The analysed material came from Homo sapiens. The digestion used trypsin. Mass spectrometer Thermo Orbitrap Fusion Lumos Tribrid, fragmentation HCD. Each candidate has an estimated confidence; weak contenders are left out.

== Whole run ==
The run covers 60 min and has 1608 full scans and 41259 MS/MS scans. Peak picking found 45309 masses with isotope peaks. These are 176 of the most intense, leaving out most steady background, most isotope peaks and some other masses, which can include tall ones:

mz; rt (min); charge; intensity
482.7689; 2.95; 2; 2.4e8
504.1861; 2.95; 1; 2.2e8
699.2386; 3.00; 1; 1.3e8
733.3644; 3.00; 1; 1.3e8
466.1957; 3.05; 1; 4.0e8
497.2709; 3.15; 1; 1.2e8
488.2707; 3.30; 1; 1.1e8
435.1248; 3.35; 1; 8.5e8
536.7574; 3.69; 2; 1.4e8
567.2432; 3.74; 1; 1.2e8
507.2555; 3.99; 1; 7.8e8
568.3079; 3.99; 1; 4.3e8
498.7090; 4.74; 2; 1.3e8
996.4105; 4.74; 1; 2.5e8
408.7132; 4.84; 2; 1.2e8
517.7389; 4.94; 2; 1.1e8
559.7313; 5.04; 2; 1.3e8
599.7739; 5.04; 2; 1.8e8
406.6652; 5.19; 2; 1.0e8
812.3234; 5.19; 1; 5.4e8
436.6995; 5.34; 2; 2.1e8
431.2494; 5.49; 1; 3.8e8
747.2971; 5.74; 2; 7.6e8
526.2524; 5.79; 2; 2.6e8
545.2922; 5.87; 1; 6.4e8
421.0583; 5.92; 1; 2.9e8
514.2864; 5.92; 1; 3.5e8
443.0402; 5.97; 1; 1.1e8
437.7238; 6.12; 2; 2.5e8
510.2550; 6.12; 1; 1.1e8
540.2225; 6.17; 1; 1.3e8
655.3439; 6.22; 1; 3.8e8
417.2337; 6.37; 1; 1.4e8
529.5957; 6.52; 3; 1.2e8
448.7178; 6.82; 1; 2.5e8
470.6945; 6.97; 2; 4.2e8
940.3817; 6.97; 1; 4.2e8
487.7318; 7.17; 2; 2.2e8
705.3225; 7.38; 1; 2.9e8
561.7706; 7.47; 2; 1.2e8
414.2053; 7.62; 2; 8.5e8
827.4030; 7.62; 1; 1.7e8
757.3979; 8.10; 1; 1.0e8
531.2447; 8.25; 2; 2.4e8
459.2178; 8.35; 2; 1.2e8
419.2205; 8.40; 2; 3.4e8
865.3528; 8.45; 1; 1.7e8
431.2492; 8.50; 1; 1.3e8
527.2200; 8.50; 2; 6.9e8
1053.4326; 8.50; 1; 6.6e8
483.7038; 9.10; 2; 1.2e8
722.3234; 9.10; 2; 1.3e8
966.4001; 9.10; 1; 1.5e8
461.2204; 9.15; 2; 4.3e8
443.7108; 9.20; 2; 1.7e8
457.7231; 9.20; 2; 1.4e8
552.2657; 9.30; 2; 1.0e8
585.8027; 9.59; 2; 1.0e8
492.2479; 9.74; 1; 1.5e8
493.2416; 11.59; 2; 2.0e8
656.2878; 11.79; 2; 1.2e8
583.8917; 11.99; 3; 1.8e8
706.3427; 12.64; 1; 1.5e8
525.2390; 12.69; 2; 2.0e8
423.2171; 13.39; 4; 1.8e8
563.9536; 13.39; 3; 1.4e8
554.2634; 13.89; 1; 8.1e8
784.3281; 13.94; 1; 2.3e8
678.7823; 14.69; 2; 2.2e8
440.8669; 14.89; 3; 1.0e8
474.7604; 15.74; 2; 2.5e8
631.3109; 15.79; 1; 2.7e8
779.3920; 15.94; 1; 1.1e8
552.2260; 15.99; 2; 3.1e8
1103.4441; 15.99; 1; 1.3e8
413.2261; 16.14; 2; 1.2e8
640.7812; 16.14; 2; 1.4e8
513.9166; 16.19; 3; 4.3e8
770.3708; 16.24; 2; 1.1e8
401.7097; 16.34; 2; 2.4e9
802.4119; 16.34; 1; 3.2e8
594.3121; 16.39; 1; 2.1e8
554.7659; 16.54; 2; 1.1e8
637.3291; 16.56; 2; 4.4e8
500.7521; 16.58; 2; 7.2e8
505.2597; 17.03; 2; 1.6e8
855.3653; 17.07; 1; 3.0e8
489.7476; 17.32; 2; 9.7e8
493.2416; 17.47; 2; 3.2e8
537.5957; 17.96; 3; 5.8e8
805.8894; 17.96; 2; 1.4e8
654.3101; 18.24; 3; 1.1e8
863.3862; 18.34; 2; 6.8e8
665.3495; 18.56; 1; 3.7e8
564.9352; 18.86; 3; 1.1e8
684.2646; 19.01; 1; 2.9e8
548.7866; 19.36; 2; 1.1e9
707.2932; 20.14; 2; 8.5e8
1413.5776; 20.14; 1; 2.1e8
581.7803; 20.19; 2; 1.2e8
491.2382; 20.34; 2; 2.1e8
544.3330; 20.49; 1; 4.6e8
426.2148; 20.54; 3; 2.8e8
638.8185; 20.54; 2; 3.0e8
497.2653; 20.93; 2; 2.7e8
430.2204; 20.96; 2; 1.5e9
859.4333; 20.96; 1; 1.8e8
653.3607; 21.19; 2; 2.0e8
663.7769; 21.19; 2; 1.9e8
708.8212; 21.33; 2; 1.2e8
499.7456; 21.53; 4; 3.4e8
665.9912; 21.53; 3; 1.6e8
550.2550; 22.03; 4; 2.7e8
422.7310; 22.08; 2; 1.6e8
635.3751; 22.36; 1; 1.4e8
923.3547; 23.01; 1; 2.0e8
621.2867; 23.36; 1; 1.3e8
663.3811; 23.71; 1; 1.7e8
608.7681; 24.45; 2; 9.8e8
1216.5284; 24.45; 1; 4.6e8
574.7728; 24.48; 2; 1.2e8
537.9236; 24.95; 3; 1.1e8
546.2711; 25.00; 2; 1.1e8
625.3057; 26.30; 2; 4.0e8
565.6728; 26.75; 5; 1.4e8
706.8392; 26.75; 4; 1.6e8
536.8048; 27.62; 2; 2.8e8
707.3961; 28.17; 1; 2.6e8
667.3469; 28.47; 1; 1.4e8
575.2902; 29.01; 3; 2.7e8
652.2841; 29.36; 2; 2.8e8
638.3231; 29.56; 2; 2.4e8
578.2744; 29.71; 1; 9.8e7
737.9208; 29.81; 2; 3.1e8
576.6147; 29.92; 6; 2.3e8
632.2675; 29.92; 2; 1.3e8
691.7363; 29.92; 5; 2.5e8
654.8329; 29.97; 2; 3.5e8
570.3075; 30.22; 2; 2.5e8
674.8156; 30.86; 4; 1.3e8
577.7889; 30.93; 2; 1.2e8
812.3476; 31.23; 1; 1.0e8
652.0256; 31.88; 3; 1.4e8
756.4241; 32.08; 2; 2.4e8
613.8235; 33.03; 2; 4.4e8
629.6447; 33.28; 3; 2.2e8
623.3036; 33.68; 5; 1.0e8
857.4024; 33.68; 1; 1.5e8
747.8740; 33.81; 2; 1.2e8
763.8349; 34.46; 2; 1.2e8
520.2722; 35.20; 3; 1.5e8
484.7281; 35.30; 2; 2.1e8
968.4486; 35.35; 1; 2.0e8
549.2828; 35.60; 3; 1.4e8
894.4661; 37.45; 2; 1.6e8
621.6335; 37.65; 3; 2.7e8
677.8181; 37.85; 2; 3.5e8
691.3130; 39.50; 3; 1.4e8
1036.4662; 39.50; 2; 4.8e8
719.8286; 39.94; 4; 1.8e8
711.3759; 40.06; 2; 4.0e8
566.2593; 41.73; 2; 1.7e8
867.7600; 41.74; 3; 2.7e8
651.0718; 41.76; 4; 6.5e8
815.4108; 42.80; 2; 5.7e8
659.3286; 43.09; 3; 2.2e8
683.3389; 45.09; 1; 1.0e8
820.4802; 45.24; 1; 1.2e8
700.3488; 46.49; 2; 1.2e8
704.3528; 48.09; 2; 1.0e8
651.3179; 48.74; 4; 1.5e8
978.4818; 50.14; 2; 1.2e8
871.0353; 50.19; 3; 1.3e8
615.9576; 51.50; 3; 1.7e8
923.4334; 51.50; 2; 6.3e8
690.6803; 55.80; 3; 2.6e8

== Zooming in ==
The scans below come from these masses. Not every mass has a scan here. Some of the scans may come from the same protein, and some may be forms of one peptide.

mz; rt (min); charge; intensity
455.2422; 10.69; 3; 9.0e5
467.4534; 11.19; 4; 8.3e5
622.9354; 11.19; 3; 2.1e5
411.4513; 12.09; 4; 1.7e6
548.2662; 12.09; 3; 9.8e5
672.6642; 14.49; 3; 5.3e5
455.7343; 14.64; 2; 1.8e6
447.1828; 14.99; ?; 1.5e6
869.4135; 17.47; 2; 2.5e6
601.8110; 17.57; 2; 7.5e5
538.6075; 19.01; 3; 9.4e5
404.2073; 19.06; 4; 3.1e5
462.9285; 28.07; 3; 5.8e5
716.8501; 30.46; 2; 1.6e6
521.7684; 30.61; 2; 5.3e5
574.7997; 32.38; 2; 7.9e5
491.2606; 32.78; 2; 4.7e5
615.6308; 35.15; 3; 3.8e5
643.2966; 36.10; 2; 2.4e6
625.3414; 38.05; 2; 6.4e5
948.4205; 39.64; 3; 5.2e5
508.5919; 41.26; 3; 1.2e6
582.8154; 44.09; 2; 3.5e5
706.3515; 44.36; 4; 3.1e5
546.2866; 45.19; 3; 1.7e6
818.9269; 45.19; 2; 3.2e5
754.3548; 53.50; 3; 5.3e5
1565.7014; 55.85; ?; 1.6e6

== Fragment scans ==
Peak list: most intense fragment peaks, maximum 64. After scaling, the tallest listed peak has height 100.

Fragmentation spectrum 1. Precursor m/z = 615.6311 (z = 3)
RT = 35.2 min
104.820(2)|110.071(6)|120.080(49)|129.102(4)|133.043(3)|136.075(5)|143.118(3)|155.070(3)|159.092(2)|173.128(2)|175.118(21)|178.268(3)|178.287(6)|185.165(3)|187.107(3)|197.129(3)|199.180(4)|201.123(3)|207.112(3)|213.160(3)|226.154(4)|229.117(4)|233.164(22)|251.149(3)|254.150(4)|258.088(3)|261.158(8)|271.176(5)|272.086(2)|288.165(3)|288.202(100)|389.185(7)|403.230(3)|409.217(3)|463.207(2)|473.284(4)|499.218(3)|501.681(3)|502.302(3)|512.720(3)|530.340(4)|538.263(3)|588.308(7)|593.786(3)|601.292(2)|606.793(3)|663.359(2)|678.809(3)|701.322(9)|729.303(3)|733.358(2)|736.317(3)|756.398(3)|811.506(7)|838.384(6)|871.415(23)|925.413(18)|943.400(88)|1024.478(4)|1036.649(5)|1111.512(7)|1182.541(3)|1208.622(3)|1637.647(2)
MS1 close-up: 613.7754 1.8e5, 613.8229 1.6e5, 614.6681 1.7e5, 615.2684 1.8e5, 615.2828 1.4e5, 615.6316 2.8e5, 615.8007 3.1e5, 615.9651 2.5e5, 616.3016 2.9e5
Sequences that fit:
#1 FLLDSSASVSHYEFSR (confident, 99%)
Source protein: von Willebrand factor A domain-containing protein 1 (VWA1, Q6PCB0)
Fragment matches: imm. F (120.08) | a2 (233.16) | y1 (175.12) | y7 (925.41) | y5 (701.32) | b2 (261.16) | y9 (1111.51) | y6 (838.38) | imm. H (110.07) | imm. Y (136.08) | y8 (1024.48) | y4 (538.26) | y3 (409.22) | y10 (1182.54) | y12²⁺ (678.81) | y13²⁺ (736.32) | y7²⁺ (463.21)

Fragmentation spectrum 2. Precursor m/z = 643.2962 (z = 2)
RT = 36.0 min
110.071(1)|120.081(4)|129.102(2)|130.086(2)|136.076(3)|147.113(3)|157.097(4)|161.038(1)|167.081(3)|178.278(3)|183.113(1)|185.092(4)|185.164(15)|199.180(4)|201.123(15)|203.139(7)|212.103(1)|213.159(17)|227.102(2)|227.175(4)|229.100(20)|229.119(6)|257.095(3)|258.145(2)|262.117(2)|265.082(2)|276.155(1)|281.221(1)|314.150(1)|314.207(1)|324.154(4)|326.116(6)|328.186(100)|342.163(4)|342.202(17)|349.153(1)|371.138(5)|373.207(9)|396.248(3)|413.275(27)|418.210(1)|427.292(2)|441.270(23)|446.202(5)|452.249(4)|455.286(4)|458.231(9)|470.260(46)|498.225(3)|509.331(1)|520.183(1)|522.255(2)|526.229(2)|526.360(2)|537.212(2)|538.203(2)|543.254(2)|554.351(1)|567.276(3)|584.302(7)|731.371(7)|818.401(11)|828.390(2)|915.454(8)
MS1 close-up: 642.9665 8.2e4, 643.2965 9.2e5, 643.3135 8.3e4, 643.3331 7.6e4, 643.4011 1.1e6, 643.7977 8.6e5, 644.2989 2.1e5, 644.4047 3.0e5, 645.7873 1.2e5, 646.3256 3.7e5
Sequences that fit:
#1 C(pyrocam)LNPSFNPPEK (likely, 75%)
Source protein: Follistatin-related protein 1 (FSTL1, Q12841), if the peptide is right
Fragment matches: y4 (470.26) | a2 (229.10) | y7 (818.40) | y8²⁺ (458.23) | y3 (373.21) | y8 (915.45) | y5 (584.30) | y6 (731.37) | b3 (371.14) | int NPSF (446.20) | y4-H2O (452.25) | imm. F (120.08) | int PPE (324.15) | b2 (257.10) | y1 (147.11) | y5-NH3 (567.28) | y2-H2O (258.15) | b5-H2O (537.21) | int PSFNP (543.25) | y1-NH3 (130.09) | y1-H2O (129.10) | y2 (276.16)

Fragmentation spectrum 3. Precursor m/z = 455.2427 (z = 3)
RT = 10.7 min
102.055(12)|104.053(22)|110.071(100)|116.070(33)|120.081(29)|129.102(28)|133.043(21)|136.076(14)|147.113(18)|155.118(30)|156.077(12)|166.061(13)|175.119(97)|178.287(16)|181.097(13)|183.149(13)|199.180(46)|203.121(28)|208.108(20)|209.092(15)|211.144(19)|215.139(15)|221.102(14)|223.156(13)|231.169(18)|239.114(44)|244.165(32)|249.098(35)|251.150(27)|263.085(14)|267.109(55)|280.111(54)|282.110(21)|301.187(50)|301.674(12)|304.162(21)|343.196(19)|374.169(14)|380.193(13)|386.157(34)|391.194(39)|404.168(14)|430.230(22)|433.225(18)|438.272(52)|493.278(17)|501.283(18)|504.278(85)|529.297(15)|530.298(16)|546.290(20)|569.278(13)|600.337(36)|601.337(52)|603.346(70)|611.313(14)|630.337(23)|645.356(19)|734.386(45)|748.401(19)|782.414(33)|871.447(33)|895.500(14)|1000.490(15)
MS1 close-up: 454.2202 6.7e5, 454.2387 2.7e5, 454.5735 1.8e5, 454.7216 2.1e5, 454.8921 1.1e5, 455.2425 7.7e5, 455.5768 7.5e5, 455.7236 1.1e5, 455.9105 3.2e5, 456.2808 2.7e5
Sequences that fit:
#1 LIHEHMVITDR (confident, 99%)
Source protein: Integral membrane protein 2B (ITM2B, Q9Y287)
Fragment matches: imm. H (110.07) | y1 (175.12) | y4 (504.28) | y5 (603.35) | a2 (199.18) | y6 (734.39) | y3 (391.19) | int HEH-H2O (386.16) | y7 (871.45) | b5 (630.34) | imm. M (104.05) | b4 (493.28) | y8 (1000.49) | int HEH (404.17) | y3-NH3 (374.17) | y9²⁺ (569.28) | int IHE (380.19) | imm. E (102.06)

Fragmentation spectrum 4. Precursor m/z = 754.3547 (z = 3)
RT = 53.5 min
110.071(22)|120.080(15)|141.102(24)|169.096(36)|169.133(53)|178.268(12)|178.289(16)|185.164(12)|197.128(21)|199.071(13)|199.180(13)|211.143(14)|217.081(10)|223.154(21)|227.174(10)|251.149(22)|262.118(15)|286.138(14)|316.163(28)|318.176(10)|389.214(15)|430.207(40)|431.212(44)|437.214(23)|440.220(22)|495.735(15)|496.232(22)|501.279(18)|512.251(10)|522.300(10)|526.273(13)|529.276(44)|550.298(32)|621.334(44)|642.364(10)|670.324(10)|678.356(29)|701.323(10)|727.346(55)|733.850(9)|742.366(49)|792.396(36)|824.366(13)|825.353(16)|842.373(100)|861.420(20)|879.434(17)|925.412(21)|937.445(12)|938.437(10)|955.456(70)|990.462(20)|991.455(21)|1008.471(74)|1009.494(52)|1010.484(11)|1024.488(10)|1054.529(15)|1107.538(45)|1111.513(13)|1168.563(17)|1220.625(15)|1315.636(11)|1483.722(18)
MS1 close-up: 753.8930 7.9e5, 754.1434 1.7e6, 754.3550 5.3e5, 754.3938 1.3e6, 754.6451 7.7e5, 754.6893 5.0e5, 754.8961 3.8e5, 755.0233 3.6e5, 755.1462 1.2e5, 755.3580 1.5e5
Relative to scan 1, this peptide measures about 416.17 Da heavier. Shared peaks include that scan's y5, y7, y8 and y9.
Sequences that fit:
#1 GDLMFLLDSSASVSHYEFSR (probable, 90%)
Source protein: von Willebrand factor A domain-containing protein 1 (VWA1, Q6PCB0)
Fragment matches: imm. H (110.07) | y7 (925.41) | b18-H2O²⁺ (991.46) | imm. F (120.08) | b3 (286.14) | y9 (1111.51) | y5 (701.32) | y8 (1024.49)

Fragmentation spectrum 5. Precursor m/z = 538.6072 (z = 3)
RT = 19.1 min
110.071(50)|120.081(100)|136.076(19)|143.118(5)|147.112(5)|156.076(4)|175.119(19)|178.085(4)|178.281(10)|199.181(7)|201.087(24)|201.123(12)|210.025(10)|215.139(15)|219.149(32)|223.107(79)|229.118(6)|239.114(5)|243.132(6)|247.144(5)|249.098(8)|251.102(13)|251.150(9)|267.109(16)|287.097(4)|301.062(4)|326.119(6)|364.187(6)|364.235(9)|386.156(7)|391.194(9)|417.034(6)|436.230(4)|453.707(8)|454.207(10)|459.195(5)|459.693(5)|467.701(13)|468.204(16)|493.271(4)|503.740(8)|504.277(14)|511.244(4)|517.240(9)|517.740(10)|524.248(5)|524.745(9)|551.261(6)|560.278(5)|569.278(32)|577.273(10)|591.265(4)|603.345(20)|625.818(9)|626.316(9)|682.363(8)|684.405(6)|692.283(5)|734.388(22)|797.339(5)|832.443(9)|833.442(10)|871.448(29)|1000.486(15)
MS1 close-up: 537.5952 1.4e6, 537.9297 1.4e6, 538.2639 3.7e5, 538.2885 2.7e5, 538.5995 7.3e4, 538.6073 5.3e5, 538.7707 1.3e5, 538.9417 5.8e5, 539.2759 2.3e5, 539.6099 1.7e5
Against scan 3, the neutral mass is about 250.09 Da heavier. The peaks in common include that scan's y1, y3, y4, y5, y6, y7, y8 and y9²⁺.
Sequences that fit:
#1 SYLIHEHMVITDR (confident, 99%)
Source protein: Integral membrane protein 2B (ITM2B, Q9Y287)
Fragment matches: a2 (223.11) | imm. H (110.07) | y9²⁺ (569.28) | y7 (871.45) | y6 (734.39) | y5 (603.35) | y1 (175.12) | imm. Y (136.08) | int HE (267.11) | int IT (215.14) | y8 (1000.49) | y4 (504.28) | b2 (251.10) | int IH (251.15) | y3 (391.19) | y10²⁺+i (626.32) | y10²⁺ (625.82) | int LIH (364.24) | y11²⁺ (682.36) | int HE-H2O (249.10) | b3 (364.19) | int HE-CO (239.11) | y9-H2O²⁺ (560.28) | y7²⁺ (436.23)

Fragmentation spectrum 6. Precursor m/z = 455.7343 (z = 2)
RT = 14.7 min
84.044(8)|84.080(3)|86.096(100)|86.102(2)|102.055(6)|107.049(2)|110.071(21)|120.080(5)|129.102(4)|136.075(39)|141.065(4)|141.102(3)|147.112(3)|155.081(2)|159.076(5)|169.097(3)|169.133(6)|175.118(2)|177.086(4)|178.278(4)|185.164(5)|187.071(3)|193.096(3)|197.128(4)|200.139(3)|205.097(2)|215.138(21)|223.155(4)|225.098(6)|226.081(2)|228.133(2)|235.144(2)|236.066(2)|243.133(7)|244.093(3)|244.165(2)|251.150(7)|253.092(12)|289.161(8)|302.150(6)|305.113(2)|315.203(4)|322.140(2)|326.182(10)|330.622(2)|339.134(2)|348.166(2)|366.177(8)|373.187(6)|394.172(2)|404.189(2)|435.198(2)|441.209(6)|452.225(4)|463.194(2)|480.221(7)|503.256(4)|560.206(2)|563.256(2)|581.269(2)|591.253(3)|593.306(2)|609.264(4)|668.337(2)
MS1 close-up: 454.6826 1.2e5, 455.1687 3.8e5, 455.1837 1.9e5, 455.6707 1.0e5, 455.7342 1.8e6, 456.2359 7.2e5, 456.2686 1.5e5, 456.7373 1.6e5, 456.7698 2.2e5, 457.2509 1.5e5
Sequences that fit: unidentified

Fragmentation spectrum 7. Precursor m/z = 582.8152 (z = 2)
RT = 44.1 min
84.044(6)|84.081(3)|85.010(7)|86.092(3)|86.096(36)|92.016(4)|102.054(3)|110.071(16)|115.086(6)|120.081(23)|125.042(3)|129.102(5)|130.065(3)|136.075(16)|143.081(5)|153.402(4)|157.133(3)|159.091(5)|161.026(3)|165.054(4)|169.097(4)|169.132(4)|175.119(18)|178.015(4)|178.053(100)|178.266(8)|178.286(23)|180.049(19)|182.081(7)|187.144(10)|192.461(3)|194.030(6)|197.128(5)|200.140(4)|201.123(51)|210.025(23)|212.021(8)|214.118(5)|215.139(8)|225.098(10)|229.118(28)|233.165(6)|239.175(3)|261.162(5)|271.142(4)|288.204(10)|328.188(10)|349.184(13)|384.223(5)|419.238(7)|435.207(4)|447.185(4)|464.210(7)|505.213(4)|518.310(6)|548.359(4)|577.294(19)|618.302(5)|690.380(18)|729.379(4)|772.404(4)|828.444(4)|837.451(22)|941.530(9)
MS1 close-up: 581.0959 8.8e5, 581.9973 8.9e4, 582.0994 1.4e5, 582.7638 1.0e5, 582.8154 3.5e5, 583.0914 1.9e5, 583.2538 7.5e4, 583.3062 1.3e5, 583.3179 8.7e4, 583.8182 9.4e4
Sequences that fit:
#1 DLVFIIDSSR (confident, 99%)
Source protein: Matrilin-2 (MATN2, O00339) (or a close relative)
Fragment matches: a2 (201.12) | imm. L/I (86.10) | b2 (229.12) | imm. F (120.08) | y7 (837.45) | y5 (577.29) | y6 (690.38) | y1 (175.12) | y3 (349.18) | b3 (328.19) | y4 (464.21) | y4-NH3 (447.19)

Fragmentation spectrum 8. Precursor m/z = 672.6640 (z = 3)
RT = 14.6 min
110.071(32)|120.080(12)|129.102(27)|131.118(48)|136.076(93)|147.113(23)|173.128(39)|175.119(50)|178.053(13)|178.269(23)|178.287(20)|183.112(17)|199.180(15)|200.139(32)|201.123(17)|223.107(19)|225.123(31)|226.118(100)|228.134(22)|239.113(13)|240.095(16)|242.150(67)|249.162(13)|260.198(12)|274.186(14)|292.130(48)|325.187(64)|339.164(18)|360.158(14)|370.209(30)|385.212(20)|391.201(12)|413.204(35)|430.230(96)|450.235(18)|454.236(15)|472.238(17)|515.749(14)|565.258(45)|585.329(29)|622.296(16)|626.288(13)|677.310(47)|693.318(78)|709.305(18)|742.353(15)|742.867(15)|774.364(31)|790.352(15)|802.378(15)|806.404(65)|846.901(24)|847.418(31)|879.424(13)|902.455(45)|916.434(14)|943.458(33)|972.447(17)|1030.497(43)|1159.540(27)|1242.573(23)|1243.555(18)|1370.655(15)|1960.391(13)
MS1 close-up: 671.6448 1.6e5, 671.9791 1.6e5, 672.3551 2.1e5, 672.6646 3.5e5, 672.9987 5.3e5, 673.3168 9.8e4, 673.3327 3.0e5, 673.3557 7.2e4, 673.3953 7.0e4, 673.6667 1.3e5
Sequences that fit:
#1 LQQVLQM(ox)ESHIQSTSDR (confident, 99%)
Source protein: Importin subunit beta-1 (KPNB1, Q14974)
Fragment matches: int IQST (430.23) | y6 (693.32) | b2 (242.15) | y7 (806.40) | y1 (175.12) | y5 (565.26) | y9 (1030.50) | y8 (943.46) | imm. H (110.07) | y13²⁺ (774.36) | b2-NH3 (225.12) | b3 (370.21) | y10 (1159.54) | y11-CH4SO (1242.57) | y12-NH3²⁺ (709.31) | y8²⁺ (472.24) | y3-NH3 (360.16) | y9²⁺ (515.75) | y15-NH3²⁺ (879.42)

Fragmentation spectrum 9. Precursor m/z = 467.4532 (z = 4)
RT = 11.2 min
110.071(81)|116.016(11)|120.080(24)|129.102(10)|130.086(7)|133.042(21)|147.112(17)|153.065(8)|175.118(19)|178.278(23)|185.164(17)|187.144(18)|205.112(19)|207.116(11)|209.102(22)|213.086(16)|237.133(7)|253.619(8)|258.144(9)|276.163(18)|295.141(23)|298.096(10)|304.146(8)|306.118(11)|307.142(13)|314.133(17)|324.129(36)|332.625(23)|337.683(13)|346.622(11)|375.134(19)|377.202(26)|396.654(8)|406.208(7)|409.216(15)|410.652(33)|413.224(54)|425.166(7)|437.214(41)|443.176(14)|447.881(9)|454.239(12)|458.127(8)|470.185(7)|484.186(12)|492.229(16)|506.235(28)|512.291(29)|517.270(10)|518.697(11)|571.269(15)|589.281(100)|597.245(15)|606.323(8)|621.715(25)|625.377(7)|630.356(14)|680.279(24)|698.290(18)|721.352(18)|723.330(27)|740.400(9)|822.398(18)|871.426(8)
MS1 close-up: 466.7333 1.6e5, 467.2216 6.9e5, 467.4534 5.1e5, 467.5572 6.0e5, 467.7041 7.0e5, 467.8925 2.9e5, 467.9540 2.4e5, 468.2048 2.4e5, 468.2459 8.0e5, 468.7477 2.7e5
Sequences that fit:
#1 HC(cam)C(cam)PHGAFC(cam)DLVHTR (confident, 99%)
Source protein: Progranulin (GRN, P28799)
Fragment matches: imm. H (110.07) | y3 (413.22) | b7²⁺ (410.65) | y4 (512.29) | b10²⁺ (621.72) | imm. F (120.08) | imm. C(cam) (133.04) | y1 (175.12) | b6²⁺ (375.13) | y2 (276.16) | b8²⁺ (484.19) | y3²⁺ (207.12) | b5²⁺ (346.62) | b2 (298.10) | y6 (740.40) | b3 (458.13) | y5 (625.38)

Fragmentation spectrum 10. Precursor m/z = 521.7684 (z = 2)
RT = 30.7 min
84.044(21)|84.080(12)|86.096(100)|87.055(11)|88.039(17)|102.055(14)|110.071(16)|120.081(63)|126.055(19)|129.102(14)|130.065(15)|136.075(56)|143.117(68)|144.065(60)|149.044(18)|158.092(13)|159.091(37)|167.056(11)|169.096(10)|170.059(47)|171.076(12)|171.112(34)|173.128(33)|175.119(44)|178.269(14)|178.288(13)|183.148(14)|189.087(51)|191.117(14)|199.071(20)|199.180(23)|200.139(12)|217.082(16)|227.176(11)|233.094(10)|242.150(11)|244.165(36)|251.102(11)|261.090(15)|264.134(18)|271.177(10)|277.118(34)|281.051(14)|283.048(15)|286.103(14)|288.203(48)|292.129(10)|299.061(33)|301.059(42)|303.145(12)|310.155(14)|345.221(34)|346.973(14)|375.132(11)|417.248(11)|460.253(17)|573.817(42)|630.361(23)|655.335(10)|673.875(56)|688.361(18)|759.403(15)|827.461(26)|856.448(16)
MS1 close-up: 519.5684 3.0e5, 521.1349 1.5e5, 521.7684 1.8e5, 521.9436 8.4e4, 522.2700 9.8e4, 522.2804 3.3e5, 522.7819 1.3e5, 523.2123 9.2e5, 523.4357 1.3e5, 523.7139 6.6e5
Sequences that fit:
#1 WPAIDDGLR (confident, 99%)
Source protein: 5'-3' exonuclease PLD3 (PLD3, Q8IV08)
Fragment matches: imm. L/I (86.10) | y2 (288.20) | y1 (175.12) | imm. W (159.09) | y3 (345.22) | y6 (688.36) | y4 (460.25) | imm. D (88.04) | y8 (856.45) | y7 (759.40) | y1-NH3 (158.09) | y2-NH3 (271.18)

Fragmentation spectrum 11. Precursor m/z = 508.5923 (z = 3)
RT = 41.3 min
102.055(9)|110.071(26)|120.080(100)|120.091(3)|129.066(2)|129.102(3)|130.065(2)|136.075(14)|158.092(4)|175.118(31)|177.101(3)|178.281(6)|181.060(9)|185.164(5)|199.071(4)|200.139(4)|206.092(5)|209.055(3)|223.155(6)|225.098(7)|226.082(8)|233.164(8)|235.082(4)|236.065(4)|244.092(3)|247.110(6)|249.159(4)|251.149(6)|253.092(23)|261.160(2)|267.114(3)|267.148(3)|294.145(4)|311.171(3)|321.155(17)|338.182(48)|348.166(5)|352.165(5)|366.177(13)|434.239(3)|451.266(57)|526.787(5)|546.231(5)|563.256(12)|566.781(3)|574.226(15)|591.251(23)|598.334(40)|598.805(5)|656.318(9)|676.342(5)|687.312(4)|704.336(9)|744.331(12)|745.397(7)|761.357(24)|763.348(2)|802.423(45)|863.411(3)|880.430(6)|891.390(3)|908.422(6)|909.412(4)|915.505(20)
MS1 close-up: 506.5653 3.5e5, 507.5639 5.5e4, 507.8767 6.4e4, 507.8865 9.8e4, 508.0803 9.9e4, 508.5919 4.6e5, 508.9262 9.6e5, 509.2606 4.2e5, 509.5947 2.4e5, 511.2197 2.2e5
Sequences that fit:
#1 ENIDHLGFFIYR (confident, 99%)
Source protein: Integral membrane protein 2B (ITM2B, Q9Y287)
Fragment matches: imm. F (120.08) | y3 (451.27) | y2 (338.18) | y6 (802.42) | y4 (598.33) | y1 (175.12) | imm. H (110.07) | b7-H2O (761.36) | b5-H2O (591.25) | int DH (253.09) | y7 (915.51) | y2-NH3 (321.16) | imm. Y (136.08) | int IDH (366.18) | b6-H2O (704.34) | a1 (102.06) | int FI-CO (233.16) | b2-H2O (226.08) | int DH-CO (225.10) | y5 (745.40) | int HL (251.15) | int HL-CO (223.16) | b8-H2O (908.42) | int GFF (352.17) | y8²⁺ (526.79) | y1-NH3 (158.09) | b8-NH3 (909.41) | b2 (244.09) | y3-NH3 (434.24) | int FI (261.16)

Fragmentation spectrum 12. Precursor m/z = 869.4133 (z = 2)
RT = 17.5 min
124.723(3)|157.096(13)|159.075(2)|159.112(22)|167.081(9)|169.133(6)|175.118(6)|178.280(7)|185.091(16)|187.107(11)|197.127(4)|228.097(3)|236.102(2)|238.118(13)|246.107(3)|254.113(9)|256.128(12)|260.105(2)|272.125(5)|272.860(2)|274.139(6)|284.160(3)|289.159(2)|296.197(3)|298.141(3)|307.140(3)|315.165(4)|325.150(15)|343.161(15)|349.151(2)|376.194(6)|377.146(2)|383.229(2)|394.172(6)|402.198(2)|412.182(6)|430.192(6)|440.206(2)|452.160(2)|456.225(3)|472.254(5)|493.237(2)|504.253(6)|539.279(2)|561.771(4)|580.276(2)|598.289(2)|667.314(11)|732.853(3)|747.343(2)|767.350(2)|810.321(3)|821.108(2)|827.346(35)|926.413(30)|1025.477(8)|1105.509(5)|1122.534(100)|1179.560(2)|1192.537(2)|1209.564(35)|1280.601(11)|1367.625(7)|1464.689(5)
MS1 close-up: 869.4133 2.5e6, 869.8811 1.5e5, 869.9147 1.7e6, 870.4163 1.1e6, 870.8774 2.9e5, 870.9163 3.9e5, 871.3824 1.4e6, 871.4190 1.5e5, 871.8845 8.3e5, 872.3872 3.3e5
Sequences that fit:
#1 SVSPSASPVVC(cam)YQSNR (confident, 99%)
Source protein: Follistatin-related protein 1 (FSTL1, Q12841)
Fragment matches: y9 (1122.53) | y10 (1209.56) | y6 (827.35) | y7 (926.41) | a2 (159.11) | int SP (185.09) | int SPSA (343.16) | int SP-CO (157.10) | b3-H2O (256.13) | y11 (1280.60) | b2 (187.11) | y5 (667.31) | int SP-H2O (167.08) | int SPS-H2O (254.11) | y8 (1025.48) | y12 (1367.63) | y3 (376.19) | y1 (175.12) | b3 (274.14) | int PV-CO (169.13) | y4 (504.25) | int SPS (272.13) | y13 (1464.69) | y9-NH3 (1105.51) | int PV (197.13) | y9²⁺ (561.77) | int PVV (296.20) | y13²⁺ (732.85) | int PVVC(cam) (456.23) | int SAS (246.11) | int VSP (284.16) | int SAS-H2O (228.10) | y6-NH3 (810.32) | y2 (289.16) | y10-NH3 (1192.54) | int PSASPV (539.28) | int PVVC(cam)YQ (747.34) | int SPVV (383.23) | y14-H2O²⁺ (767.35) | int VC(cam) (260.11) | int C(cam)YQ (452.16) | int SA (159.08)

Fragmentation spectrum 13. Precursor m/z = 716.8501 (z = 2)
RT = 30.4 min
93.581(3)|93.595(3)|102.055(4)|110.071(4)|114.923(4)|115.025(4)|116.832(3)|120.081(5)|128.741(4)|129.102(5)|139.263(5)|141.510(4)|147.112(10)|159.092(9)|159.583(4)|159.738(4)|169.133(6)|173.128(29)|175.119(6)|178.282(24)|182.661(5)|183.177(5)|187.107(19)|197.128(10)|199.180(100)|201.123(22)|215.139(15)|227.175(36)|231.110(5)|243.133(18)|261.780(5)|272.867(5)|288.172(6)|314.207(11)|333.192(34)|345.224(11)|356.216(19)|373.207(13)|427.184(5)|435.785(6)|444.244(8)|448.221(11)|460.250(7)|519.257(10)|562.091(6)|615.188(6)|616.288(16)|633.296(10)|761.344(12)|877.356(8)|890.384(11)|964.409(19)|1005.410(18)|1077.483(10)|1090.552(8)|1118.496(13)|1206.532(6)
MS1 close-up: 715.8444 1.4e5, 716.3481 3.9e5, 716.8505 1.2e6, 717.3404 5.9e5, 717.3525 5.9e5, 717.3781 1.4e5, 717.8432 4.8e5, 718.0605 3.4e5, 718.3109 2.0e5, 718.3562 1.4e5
Sequences that fit:
#1 LIELSDENADWK (confident, 99%)
Source protein: Follistatin-related protein 1 (FSTL1, Q12841)
Fragment matches: a2 (199.18) | b2 (227.18) | y2 (333.19) | int LS-CO (173.13) | int LS (201.12) | b3 (356.22) | y8 (964.41) | int IE (243.13) | int IE-CO (215.14) | y3 (448.22) | y1 (147.11) | y4 (519.26) | y5 (633.30) | y9 (1077.48) | imm. W (159.09) | y7 (877.36) | y10 (1206.53) | y1-H2O (129.10) | imm. E (102.06)

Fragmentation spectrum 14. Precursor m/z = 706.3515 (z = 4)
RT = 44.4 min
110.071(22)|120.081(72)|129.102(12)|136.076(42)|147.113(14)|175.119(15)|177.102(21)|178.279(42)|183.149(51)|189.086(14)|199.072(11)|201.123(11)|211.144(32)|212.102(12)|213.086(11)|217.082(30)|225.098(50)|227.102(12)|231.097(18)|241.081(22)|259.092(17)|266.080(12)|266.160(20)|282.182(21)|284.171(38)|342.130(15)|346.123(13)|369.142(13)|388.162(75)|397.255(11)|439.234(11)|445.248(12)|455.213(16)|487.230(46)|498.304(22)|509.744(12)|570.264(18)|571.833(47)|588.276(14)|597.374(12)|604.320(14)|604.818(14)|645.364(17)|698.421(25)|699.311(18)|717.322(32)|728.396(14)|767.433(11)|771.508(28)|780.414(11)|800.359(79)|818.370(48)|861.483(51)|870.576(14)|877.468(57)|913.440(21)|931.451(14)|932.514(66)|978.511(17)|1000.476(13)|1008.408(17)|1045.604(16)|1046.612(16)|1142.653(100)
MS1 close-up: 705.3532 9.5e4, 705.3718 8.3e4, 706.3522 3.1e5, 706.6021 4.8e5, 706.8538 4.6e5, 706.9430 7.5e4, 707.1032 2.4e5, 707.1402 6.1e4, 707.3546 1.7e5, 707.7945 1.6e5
Sequences that fit:
#1 SHYVTETLSEEEAGFPLAYTVTIHK (confident, 99%)
Source protein: N-acetyllactosaminide beta-1,6-N-acetylglucosaminyl-transferase (GCNT2, Q8N0V5)
Fragment matches: y10 (1142.65) | b7-H2O (800.36) | b3 (388.16) | imm. F (120.08) | y8 (932.51) | int PL-CO (183.15) | y7 (861.48) | b2 (225.10) | b7 (818.37) | y10²⁺ (571.83) | b4 (487.23) | imm. Y (136.08) | y2 (284.17) | b6 (717.32) | int PL (211.14) | int SE (217.08) | y6 (698.42) | y4 (498.30) | imm. H (110.07) | int EE-H2O (241.08) | int PLA (282.18) | b8-H2O (913.44) | y2-H2O (266.16) | b6-H2O (699.31) | b5-H2O (570.26) | int TE (231.10) | int EE (259.09) | y11²⁺ (645.36) | y9+i (1046.61) | y9 (1045.60) | b8 (931.45) | int SE-CO (189.09) | y1 (147.11) | b5 (588.28) | b9-H2O (1000.48) | int SEE (346.12) | y5 (597.37) | y1-H2O (129.10) | b9²⁺ (509.74) | int SE-H2O (199.07) | int TE-H2O (213.09) | y3 (397.26) | int VT (201.12)

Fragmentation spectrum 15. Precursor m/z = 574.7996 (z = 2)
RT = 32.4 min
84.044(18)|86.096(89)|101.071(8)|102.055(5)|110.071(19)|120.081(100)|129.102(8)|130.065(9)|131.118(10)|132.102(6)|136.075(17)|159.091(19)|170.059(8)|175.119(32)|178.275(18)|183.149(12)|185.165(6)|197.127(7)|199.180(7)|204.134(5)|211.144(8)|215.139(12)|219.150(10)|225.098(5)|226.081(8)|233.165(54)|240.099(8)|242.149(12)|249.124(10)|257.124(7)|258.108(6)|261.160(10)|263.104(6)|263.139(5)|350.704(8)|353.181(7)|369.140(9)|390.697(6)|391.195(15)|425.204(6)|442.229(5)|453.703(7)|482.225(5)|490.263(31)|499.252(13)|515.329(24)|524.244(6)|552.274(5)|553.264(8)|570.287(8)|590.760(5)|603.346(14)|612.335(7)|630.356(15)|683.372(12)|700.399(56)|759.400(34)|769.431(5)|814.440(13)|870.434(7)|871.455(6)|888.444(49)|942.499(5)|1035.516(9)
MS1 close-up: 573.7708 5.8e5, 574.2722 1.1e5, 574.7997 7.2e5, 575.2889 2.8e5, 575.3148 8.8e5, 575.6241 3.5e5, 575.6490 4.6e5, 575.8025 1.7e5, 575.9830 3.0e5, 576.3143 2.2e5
Sequences that fit:
#1 LFEEDNLLR (confident, 99%)
Source protein: Matrilin-2 (MATN2, O00339)
Fragment matches: imm. F (120.08) | imm. L/I (86.10) | a2 (233.17) | y7 (888.44) | y6 (759.40) | y1 (175.12) | y4 (515.33) | imm. E-H2O (84.04) | y5 (630.36) | b2 (261.16) | y8 (1035.52) | y7-H2O (870.43) | imm. E (102.06)

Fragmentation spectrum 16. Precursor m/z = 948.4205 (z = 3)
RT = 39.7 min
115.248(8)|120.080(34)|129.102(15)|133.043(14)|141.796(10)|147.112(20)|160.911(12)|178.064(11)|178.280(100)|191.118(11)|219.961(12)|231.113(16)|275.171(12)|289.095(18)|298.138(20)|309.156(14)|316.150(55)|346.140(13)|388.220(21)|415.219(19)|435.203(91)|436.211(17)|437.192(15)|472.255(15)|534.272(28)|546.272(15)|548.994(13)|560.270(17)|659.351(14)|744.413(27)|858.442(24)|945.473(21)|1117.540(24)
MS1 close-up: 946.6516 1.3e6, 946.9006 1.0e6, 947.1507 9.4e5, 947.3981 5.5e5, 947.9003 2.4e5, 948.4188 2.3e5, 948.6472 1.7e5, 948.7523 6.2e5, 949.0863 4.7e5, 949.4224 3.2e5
Sequences that fit:
#1 VTDVMIC(cam)AGASGVSSC(cam)MGDSGGPLVC(cam)QK (probable, 90%)
Source protein: Chymotrypsinogen B (P00767, Bos taurus), a common contaminant
Fragment matches: y3 (435.20) | b3 (316.15) | y4 (534.27) | y6 (744.41) | y8 (858.44) | y11 (1117.54) | y9 (945.47) | y1 (147.11) | b3-H2O (298.14) | b4 (415.22) | int C(cam)Q (289.10) | y1-H2O (129.10) | imm. C(cam) (133.04) | b6 (659.35) | int DVM (346.14) | y2 (275.17)

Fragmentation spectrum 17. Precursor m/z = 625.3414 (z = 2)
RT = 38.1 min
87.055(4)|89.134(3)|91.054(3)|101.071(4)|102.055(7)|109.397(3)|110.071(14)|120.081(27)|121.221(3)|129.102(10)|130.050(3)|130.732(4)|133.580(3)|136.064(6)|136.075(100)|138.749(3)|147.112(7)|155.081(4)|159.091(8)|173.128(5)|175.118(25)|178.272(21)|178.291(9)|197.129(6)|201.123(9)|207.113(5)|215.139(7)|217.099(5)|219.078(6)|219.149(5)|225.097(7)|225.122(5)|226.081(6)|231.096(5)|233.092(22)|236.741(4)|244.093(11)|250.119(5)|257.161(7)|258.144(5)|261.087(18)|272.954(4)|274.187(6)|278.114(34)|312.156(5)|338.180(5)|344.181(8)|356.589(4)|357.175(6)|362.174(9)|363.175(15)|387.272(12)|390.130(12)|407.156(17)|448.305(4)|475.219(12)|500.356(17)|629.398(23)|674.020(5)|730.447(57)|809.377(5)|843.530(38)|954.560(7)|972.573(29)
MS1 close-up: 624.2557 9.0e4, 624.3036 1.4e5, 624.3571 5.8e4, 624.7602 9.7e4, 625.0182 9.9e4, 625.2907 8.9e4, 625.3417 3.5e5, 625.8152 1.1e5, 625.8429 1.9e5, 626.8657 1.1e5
Sequences that fit:
#1 YNELTEILVR (confident, 99%)
Source protein: Programmed cell death 6-interacting protein (PDCD6IP, Q8WUM4)
Fragment matches: imm. Y (136.08) | y6 (730.45) | y7 (843.53) | b2 (278.11) | y8 (972.57) | y1 (175.12) | y5 (629.40) | b2-NH3 (261.09) | b3 (407.16) | y4 (500.36) | y3 (387.27) | b3-NH3 (390.13) | int NE (244.09) | int ELT (344.18) | y8-H2O (954.56) | imm. E (102.06) | int LT (215.14) | y2-NH3 (257.16) | y2 (274.19) | int NE-H2O (226.08) | int NEL (357.18) | int LT-H2O (197.13) | a2 (250.12) | int TE (231.10) | imm. N (87.06)

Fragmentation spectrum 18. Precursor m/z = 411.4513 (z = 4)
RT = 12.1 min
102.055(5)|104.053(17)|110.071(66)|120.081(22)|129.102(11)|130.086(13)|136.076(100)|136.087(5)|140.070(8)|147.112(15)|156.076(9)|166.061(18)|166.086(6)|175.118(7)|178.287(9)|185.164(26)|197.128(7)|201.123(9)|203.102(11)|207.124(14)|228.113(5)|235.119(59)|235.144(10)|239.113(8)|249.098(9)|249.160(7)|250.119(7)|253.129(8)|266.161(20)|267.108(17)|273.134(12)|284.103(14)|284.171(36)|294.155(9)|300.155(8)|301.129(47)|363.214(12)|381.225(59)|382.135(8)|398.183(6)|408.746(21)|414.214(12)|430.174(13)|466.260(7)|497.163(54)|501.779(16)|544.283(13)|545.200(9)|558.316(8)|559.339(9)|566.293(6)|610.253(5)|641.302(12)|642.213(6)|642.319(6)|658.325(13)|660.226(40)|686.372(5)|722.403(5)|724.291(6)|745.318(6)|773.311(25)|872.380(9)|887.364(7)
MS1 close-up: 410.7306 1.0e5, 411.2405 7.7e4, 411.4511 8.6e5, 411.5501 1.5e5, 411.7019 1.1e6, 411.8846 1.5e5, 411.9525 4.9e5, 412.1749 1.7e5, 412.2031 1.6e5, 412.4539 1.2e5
Sequences that fit:
#1 VIYHEDDINYPHK (confident, 99%)
Source protein: Disintegrin and metalloproteinase domain-containing protein 10 (ADAM10, O14672)
Fragment matches: imm. Y (136.08) | imm. H (110.07) | y3 (381.23) | int HEDD (497.16) | y2 (284.17) | a2 (185.16) | y2-H2O (266.16) | y1 (147.11) | y4 (544.28) | y1-NH3 (130.09) | y5 (658.33) | int YHE (430.17) | y3-H2O (363.21) | int IYH (414.21) | y5-NH3 (641.30) | y1-H2O (129.10) | b7 (872.38) | int YHED (545.20) | int HED (382.14) | b5 (642.32) | int YPH (398.18) | imm. E (102.06)

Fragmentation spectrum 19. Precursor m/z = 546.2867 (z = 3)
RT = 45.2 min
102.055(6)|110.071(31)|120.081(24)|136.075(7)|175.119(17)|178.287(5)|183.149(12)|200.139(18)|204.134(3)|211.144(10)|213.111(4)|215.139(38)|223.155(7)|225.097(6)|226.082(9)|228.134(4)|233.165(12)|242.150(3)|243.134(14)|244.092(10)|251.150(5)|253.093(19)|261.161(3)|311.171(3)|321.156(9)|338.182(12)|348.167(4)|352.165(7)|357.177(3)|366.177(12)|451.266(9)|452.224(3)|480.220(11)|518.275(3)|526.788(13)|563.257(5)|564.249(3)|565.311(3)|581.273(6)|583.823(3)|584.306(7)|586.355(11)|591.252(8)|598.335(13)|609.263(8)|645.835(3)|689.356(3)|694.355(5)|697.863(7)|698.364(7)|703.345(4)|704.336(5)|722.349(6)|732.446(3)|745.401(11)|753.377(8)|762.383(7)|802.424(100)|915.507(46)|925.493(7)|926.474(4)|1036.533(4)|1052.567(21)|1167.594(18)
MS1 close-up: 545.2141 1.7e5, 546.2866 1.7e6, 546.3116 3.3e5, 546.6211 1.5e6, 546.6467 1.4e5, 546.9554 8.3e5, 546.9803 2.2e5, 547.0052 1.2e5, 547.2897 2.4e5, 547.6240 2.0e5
Against scan 11, this peptide measures about 113.08 Da heavier. Shared peaks include that scan's y1, y2, y3, y4, y5, y6, y7 and y8²⁺. Shifted by that mass: that scan's b2 to 357.18 (b3 here).
Sequences that fit:
#1 IENIDHLGFFIYR (confident, 99%)
Source protein: Integral membrane protein 2B (ITM2B, Q9Y287)
Fragment matches: y6 (802.42) | y7 (915.51) | a2 (215.14) | imm. H (110.07) | imm. F (120.08) | y8 (1052.57) | int DH (253.09) | y9 (1167.59) | int NI-CO (200.14) | y1 (175.12) | b2 (243.13) | y8²⁺ (526.79) | y4 (598.34) | y2 (338.18) | int FI-CO (233.17) | int IDH (366.18) | y5 (745.40) | int NIDH (480.22) | int EN (244.09) | y2-NH3 (321.16) | y3 (451.27) | int EN-H2O (226.08) | y12-H2O²⁺ (753.38) | y11²⁺+i (698.36) | y12²⁺ (762.38) | y11²⁺ (697.86) | y9²⁺ (584.31) | int GFF (352.17) | imm. Y (136.08) | int HL-CO (223.16) | b6 (722.35) | int DH-CO (225.10) | imm. E (102.06) | int HL (251.15) | a6 (694.36) | b6-H2O (704.34) | int NI (228.13) | y8-NH3²⁺ (518.28) | b3 (357.18) | y11-NH3²⁺ (689.36) | int FI (261.16)

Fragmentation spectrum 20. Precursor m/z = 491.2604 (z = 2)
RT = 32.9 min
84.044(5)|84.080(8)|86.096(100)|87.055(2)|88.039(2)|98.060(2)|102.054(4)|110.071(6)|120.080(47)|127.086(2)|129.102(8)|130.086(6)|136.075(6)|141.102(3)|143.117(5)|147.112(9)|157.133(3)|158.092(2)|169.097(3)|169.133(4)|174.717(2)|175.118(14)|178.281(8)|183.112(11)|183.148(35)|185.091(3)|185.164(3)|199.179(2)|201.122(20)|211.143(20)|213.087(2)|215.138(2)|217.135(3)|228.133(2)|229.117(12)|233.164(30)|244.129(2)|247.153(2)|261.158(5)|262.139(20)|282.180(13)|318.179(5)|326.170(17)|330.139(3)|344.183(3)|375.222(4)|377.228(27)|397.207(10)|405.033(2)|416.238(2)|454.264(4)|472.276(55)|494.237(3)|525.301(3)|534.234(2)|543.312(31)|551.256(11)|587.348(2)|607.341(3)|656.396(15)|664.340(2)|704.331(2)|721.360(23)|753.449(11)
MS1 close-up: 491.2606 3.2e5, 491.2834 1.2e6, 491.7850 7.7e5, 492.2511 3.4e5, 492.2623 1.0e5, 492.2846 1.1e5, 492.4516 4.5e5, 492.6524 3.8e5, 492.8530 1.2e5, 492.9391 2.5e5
Sequences that fit:
#1 FIGIGFGDR (likely, 80%)
Source protein: Adaptin ear-binding coat-associated protein 2 (NECAP2, Q9NVZ3), if the peptide is right
Fragment matches: imm. L/I (86.10) | imm. F (120.08) | a2 (233.16) | y7 (721.36) | y1 (175.12) | y5 (551.26) | b2 (261.16) | b3 (318.18) | y3-NH3 (330.14) | y4 (494.24) | y1-NH3 (158.09) | y6 (664.34) | int GIG (228.13) | y7-NH3 (704.33) | imm. D (88.04) | y5-NH3 (534.23)

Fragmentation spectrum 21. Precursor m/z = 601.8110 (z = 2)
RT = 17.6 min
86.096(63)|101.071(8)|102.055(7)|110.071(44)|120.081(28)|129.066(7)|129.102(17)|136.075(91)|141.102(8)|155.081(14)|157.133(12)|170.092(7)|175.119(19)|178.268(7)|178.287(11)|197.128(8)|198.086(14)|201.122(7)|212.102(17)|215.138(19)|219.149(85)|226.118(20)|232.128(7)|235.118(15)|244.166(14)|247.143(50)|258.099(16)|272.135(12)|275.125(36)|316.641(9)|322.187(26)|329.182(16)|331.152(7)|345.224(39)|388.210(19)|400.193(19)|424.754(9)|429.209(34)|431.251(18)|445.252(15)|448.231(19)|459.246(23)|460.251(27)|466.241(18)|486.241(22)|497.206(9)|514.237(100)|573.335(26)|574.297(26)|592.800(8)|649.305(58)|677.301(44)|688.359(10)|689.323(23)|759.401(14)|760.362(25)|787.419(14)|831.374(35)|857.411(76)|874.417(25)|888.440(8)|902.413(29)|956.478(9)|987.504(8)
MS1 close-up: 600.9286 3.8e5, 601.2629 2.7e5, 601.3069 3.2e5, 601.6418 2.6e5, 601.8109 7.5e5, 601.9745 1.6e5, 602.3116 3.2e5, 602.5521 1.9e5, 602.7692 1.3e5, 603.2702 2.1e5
Sequences that fit:
#1 FVVPADEAQAR (confident, 99%)
Source protein: 5'-3' exonuclease PLD3 (PLD3, Q8IV08)
Fragment matches: a2 (219.15) | y8 (857.41) | b2 (247.14) | y8²⁺ (429.21) | imm. F (120.08) | y5 (574.30) | y7 (760.36) | y6 (689.32) | y1 (175.12) | y4 (445.25) | y9 (956.48) | precursor-H2O²⁺ (592.80) | imm. Q (101.07) | imm. E (102.06)

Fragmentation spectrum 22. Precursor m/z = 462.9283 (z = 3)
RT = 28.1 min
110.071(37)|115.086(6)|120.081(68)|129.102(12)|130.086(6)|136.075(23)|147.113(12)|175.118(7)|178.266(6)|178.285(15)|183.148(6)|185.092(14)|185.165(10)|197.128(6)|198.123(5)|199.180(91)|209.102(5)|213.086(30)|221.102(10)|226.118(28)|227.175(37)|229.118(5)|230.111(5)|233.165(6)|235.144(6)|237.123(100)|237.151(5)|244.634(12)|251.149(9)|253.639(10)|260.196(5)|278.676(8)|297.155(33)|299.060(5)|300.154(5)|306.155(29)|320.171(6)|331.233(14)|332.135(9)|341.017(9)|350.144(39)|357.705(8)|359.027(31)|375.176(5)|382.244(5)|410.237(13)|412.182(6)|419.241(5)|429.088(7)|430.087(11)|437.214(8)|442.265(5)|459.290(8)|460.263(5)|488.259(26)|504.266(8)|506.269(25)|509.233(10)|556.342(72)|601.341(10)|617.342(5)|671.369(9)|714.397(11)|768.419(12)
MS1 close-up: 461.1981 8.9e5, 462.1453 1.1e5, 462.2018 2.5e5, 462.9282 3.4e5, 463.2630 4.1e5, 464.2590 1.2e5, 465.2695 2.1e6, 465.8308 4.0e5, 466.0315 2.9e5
Sequences that fit:
#1 PAHLSLPDPQALK (confident, 99%)
Source protein: Progranulin (GRN, P28799)
Fragment matches: y5 (556.34) | imm. H (110.07) | int PQA (297.16) | b3 (306.16) | b5-H2O (488.26) | b5 (506.27) | y3 (331.23) | int PQAL (410.24) | y1-H2O (129.10) | b5-H2O²⁺ (244.63) | y7 (768.42) | y1 (147.11) | b6-H2O (601.34) | int PDPQA (509.23) | b5²⁺ (253.64) | y6 (671.37) | y5²⁺ (278.68) | y4 (459.29) | y1-NH3 (130.09) | int DPQA (412.18) | b4 (419.24) | y4-NH3 (442.27) | y2 (260.20)

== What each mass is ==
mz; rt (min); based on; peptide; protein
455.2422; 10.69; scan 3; LIHEHMVITDR; ITM2B
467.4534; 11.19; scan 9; HC(cam)C(cam)PHGAFC(cam)DLVHTR; GRN
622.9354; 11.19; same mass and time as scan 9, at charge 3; HC(cam)C(cam)PHGAFC(cam)DLVHTR; GRN
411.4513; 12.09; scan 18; VIYHEDDINYPHK; ADAM10
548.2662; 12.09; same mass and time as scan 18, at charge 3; VIYHEDDINYPHK; ADAM10
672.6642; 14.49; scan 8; LQQVLQM(ox)ESHIQSTSDR; KPNB1
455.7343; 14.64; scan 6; unlabelled; -
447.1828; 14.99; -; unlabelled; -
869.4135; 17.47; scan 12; SVSPSASPVVC(cam)YQSNR; FSTL1
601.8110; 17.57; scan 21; FVVPADEAQAR; PLD3
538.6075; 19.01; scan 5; SYLIHEHMVITDR; ITM2B
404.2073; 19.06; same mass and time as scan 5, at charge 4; SYLIHEHMVITDR; ITM2B
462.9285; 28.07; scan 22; PAHLSLPDPQALK; GRN
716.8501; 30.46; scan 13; LIELSDENADWK; FSTL1
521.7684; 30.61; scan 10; WPAIDDGLR; PLD3
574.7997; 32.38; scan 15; LFEEDNLLR; MATN2
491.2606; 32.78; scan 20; FIGIGFGDR (uncertain); NECAP2, if the peptide is right
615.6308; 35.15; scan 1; FLLDSSASVSHYEFSR; VWA1
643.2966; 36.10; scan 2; C(pyrocam)LNPSFNPPEK (uncertain); FSTL1, if the peptide is right
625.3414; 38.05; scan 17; YNELTEILVR; PDCD6IP
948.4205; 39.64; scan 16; VTDVMIC(cam)AGASGVSSC(cam)MGDSGGPLVC(cam)QK; Chymotrypsinogen B (P00767) of Bos taurus, a contaminant
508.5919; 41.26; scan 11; ENIDHLGFFIYR; ITM2B
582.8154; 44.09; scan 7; DLVFIIDSSR; MATN2 (or a close relative)
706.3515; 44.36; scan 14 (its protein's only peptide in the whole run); SHYVTETLSEEEAGFPLAYTVTIHK; GCNT2 (rests on one peptide)
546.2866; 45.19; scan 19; IENIDHLGFFIYR; ITM2B
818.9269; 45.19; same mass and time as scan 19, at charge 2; IENIDHLGFFIYR; ITM2B
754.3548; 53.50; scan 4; GDLMFLLDSSASVSHYEFSR; VWA1
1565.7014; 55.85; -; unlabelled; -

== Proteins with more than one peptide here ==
- Scans 1 and 4: 2 peptides of von Willebrand factor A domain-containing protein 1 (VWA1, Q6PCB0). These scans cover residues 33-52 of its 445 residues.
- Scans 3, 5, 11 and 19: 4 peptides of Integral membrane protein 2B (ITM2B, Q9Y287). These scans cover residues 196-221 of its 266 residues.
- Scans 7 and 15: 2 peptides of Matrilin-2 (MATN2, O00339). These scans cover residues 57-66 and 885-893 of its 956 residues. 1 of the peptides could also come from a close relative.
- Scans 9 and 22: 2 peptides of Progranulin (GRN, P28799). These scans cover residues 163-177 and 349-361 of its 593 residues.
- Scans 10 and 21: 2 peptides of 5'-3' exonuclease PLD3 (PLD3, Q8IV08). These scans cover residues 342-350 and 398-408 of its 490 residues.
- Scans 12 and 13: 2 peptides of Follistatin-related protein 1 (FSTL1, Q12841). These scans cover residues 103-118 and 201-212 of its 308 residues. Scan 2 may belong here too.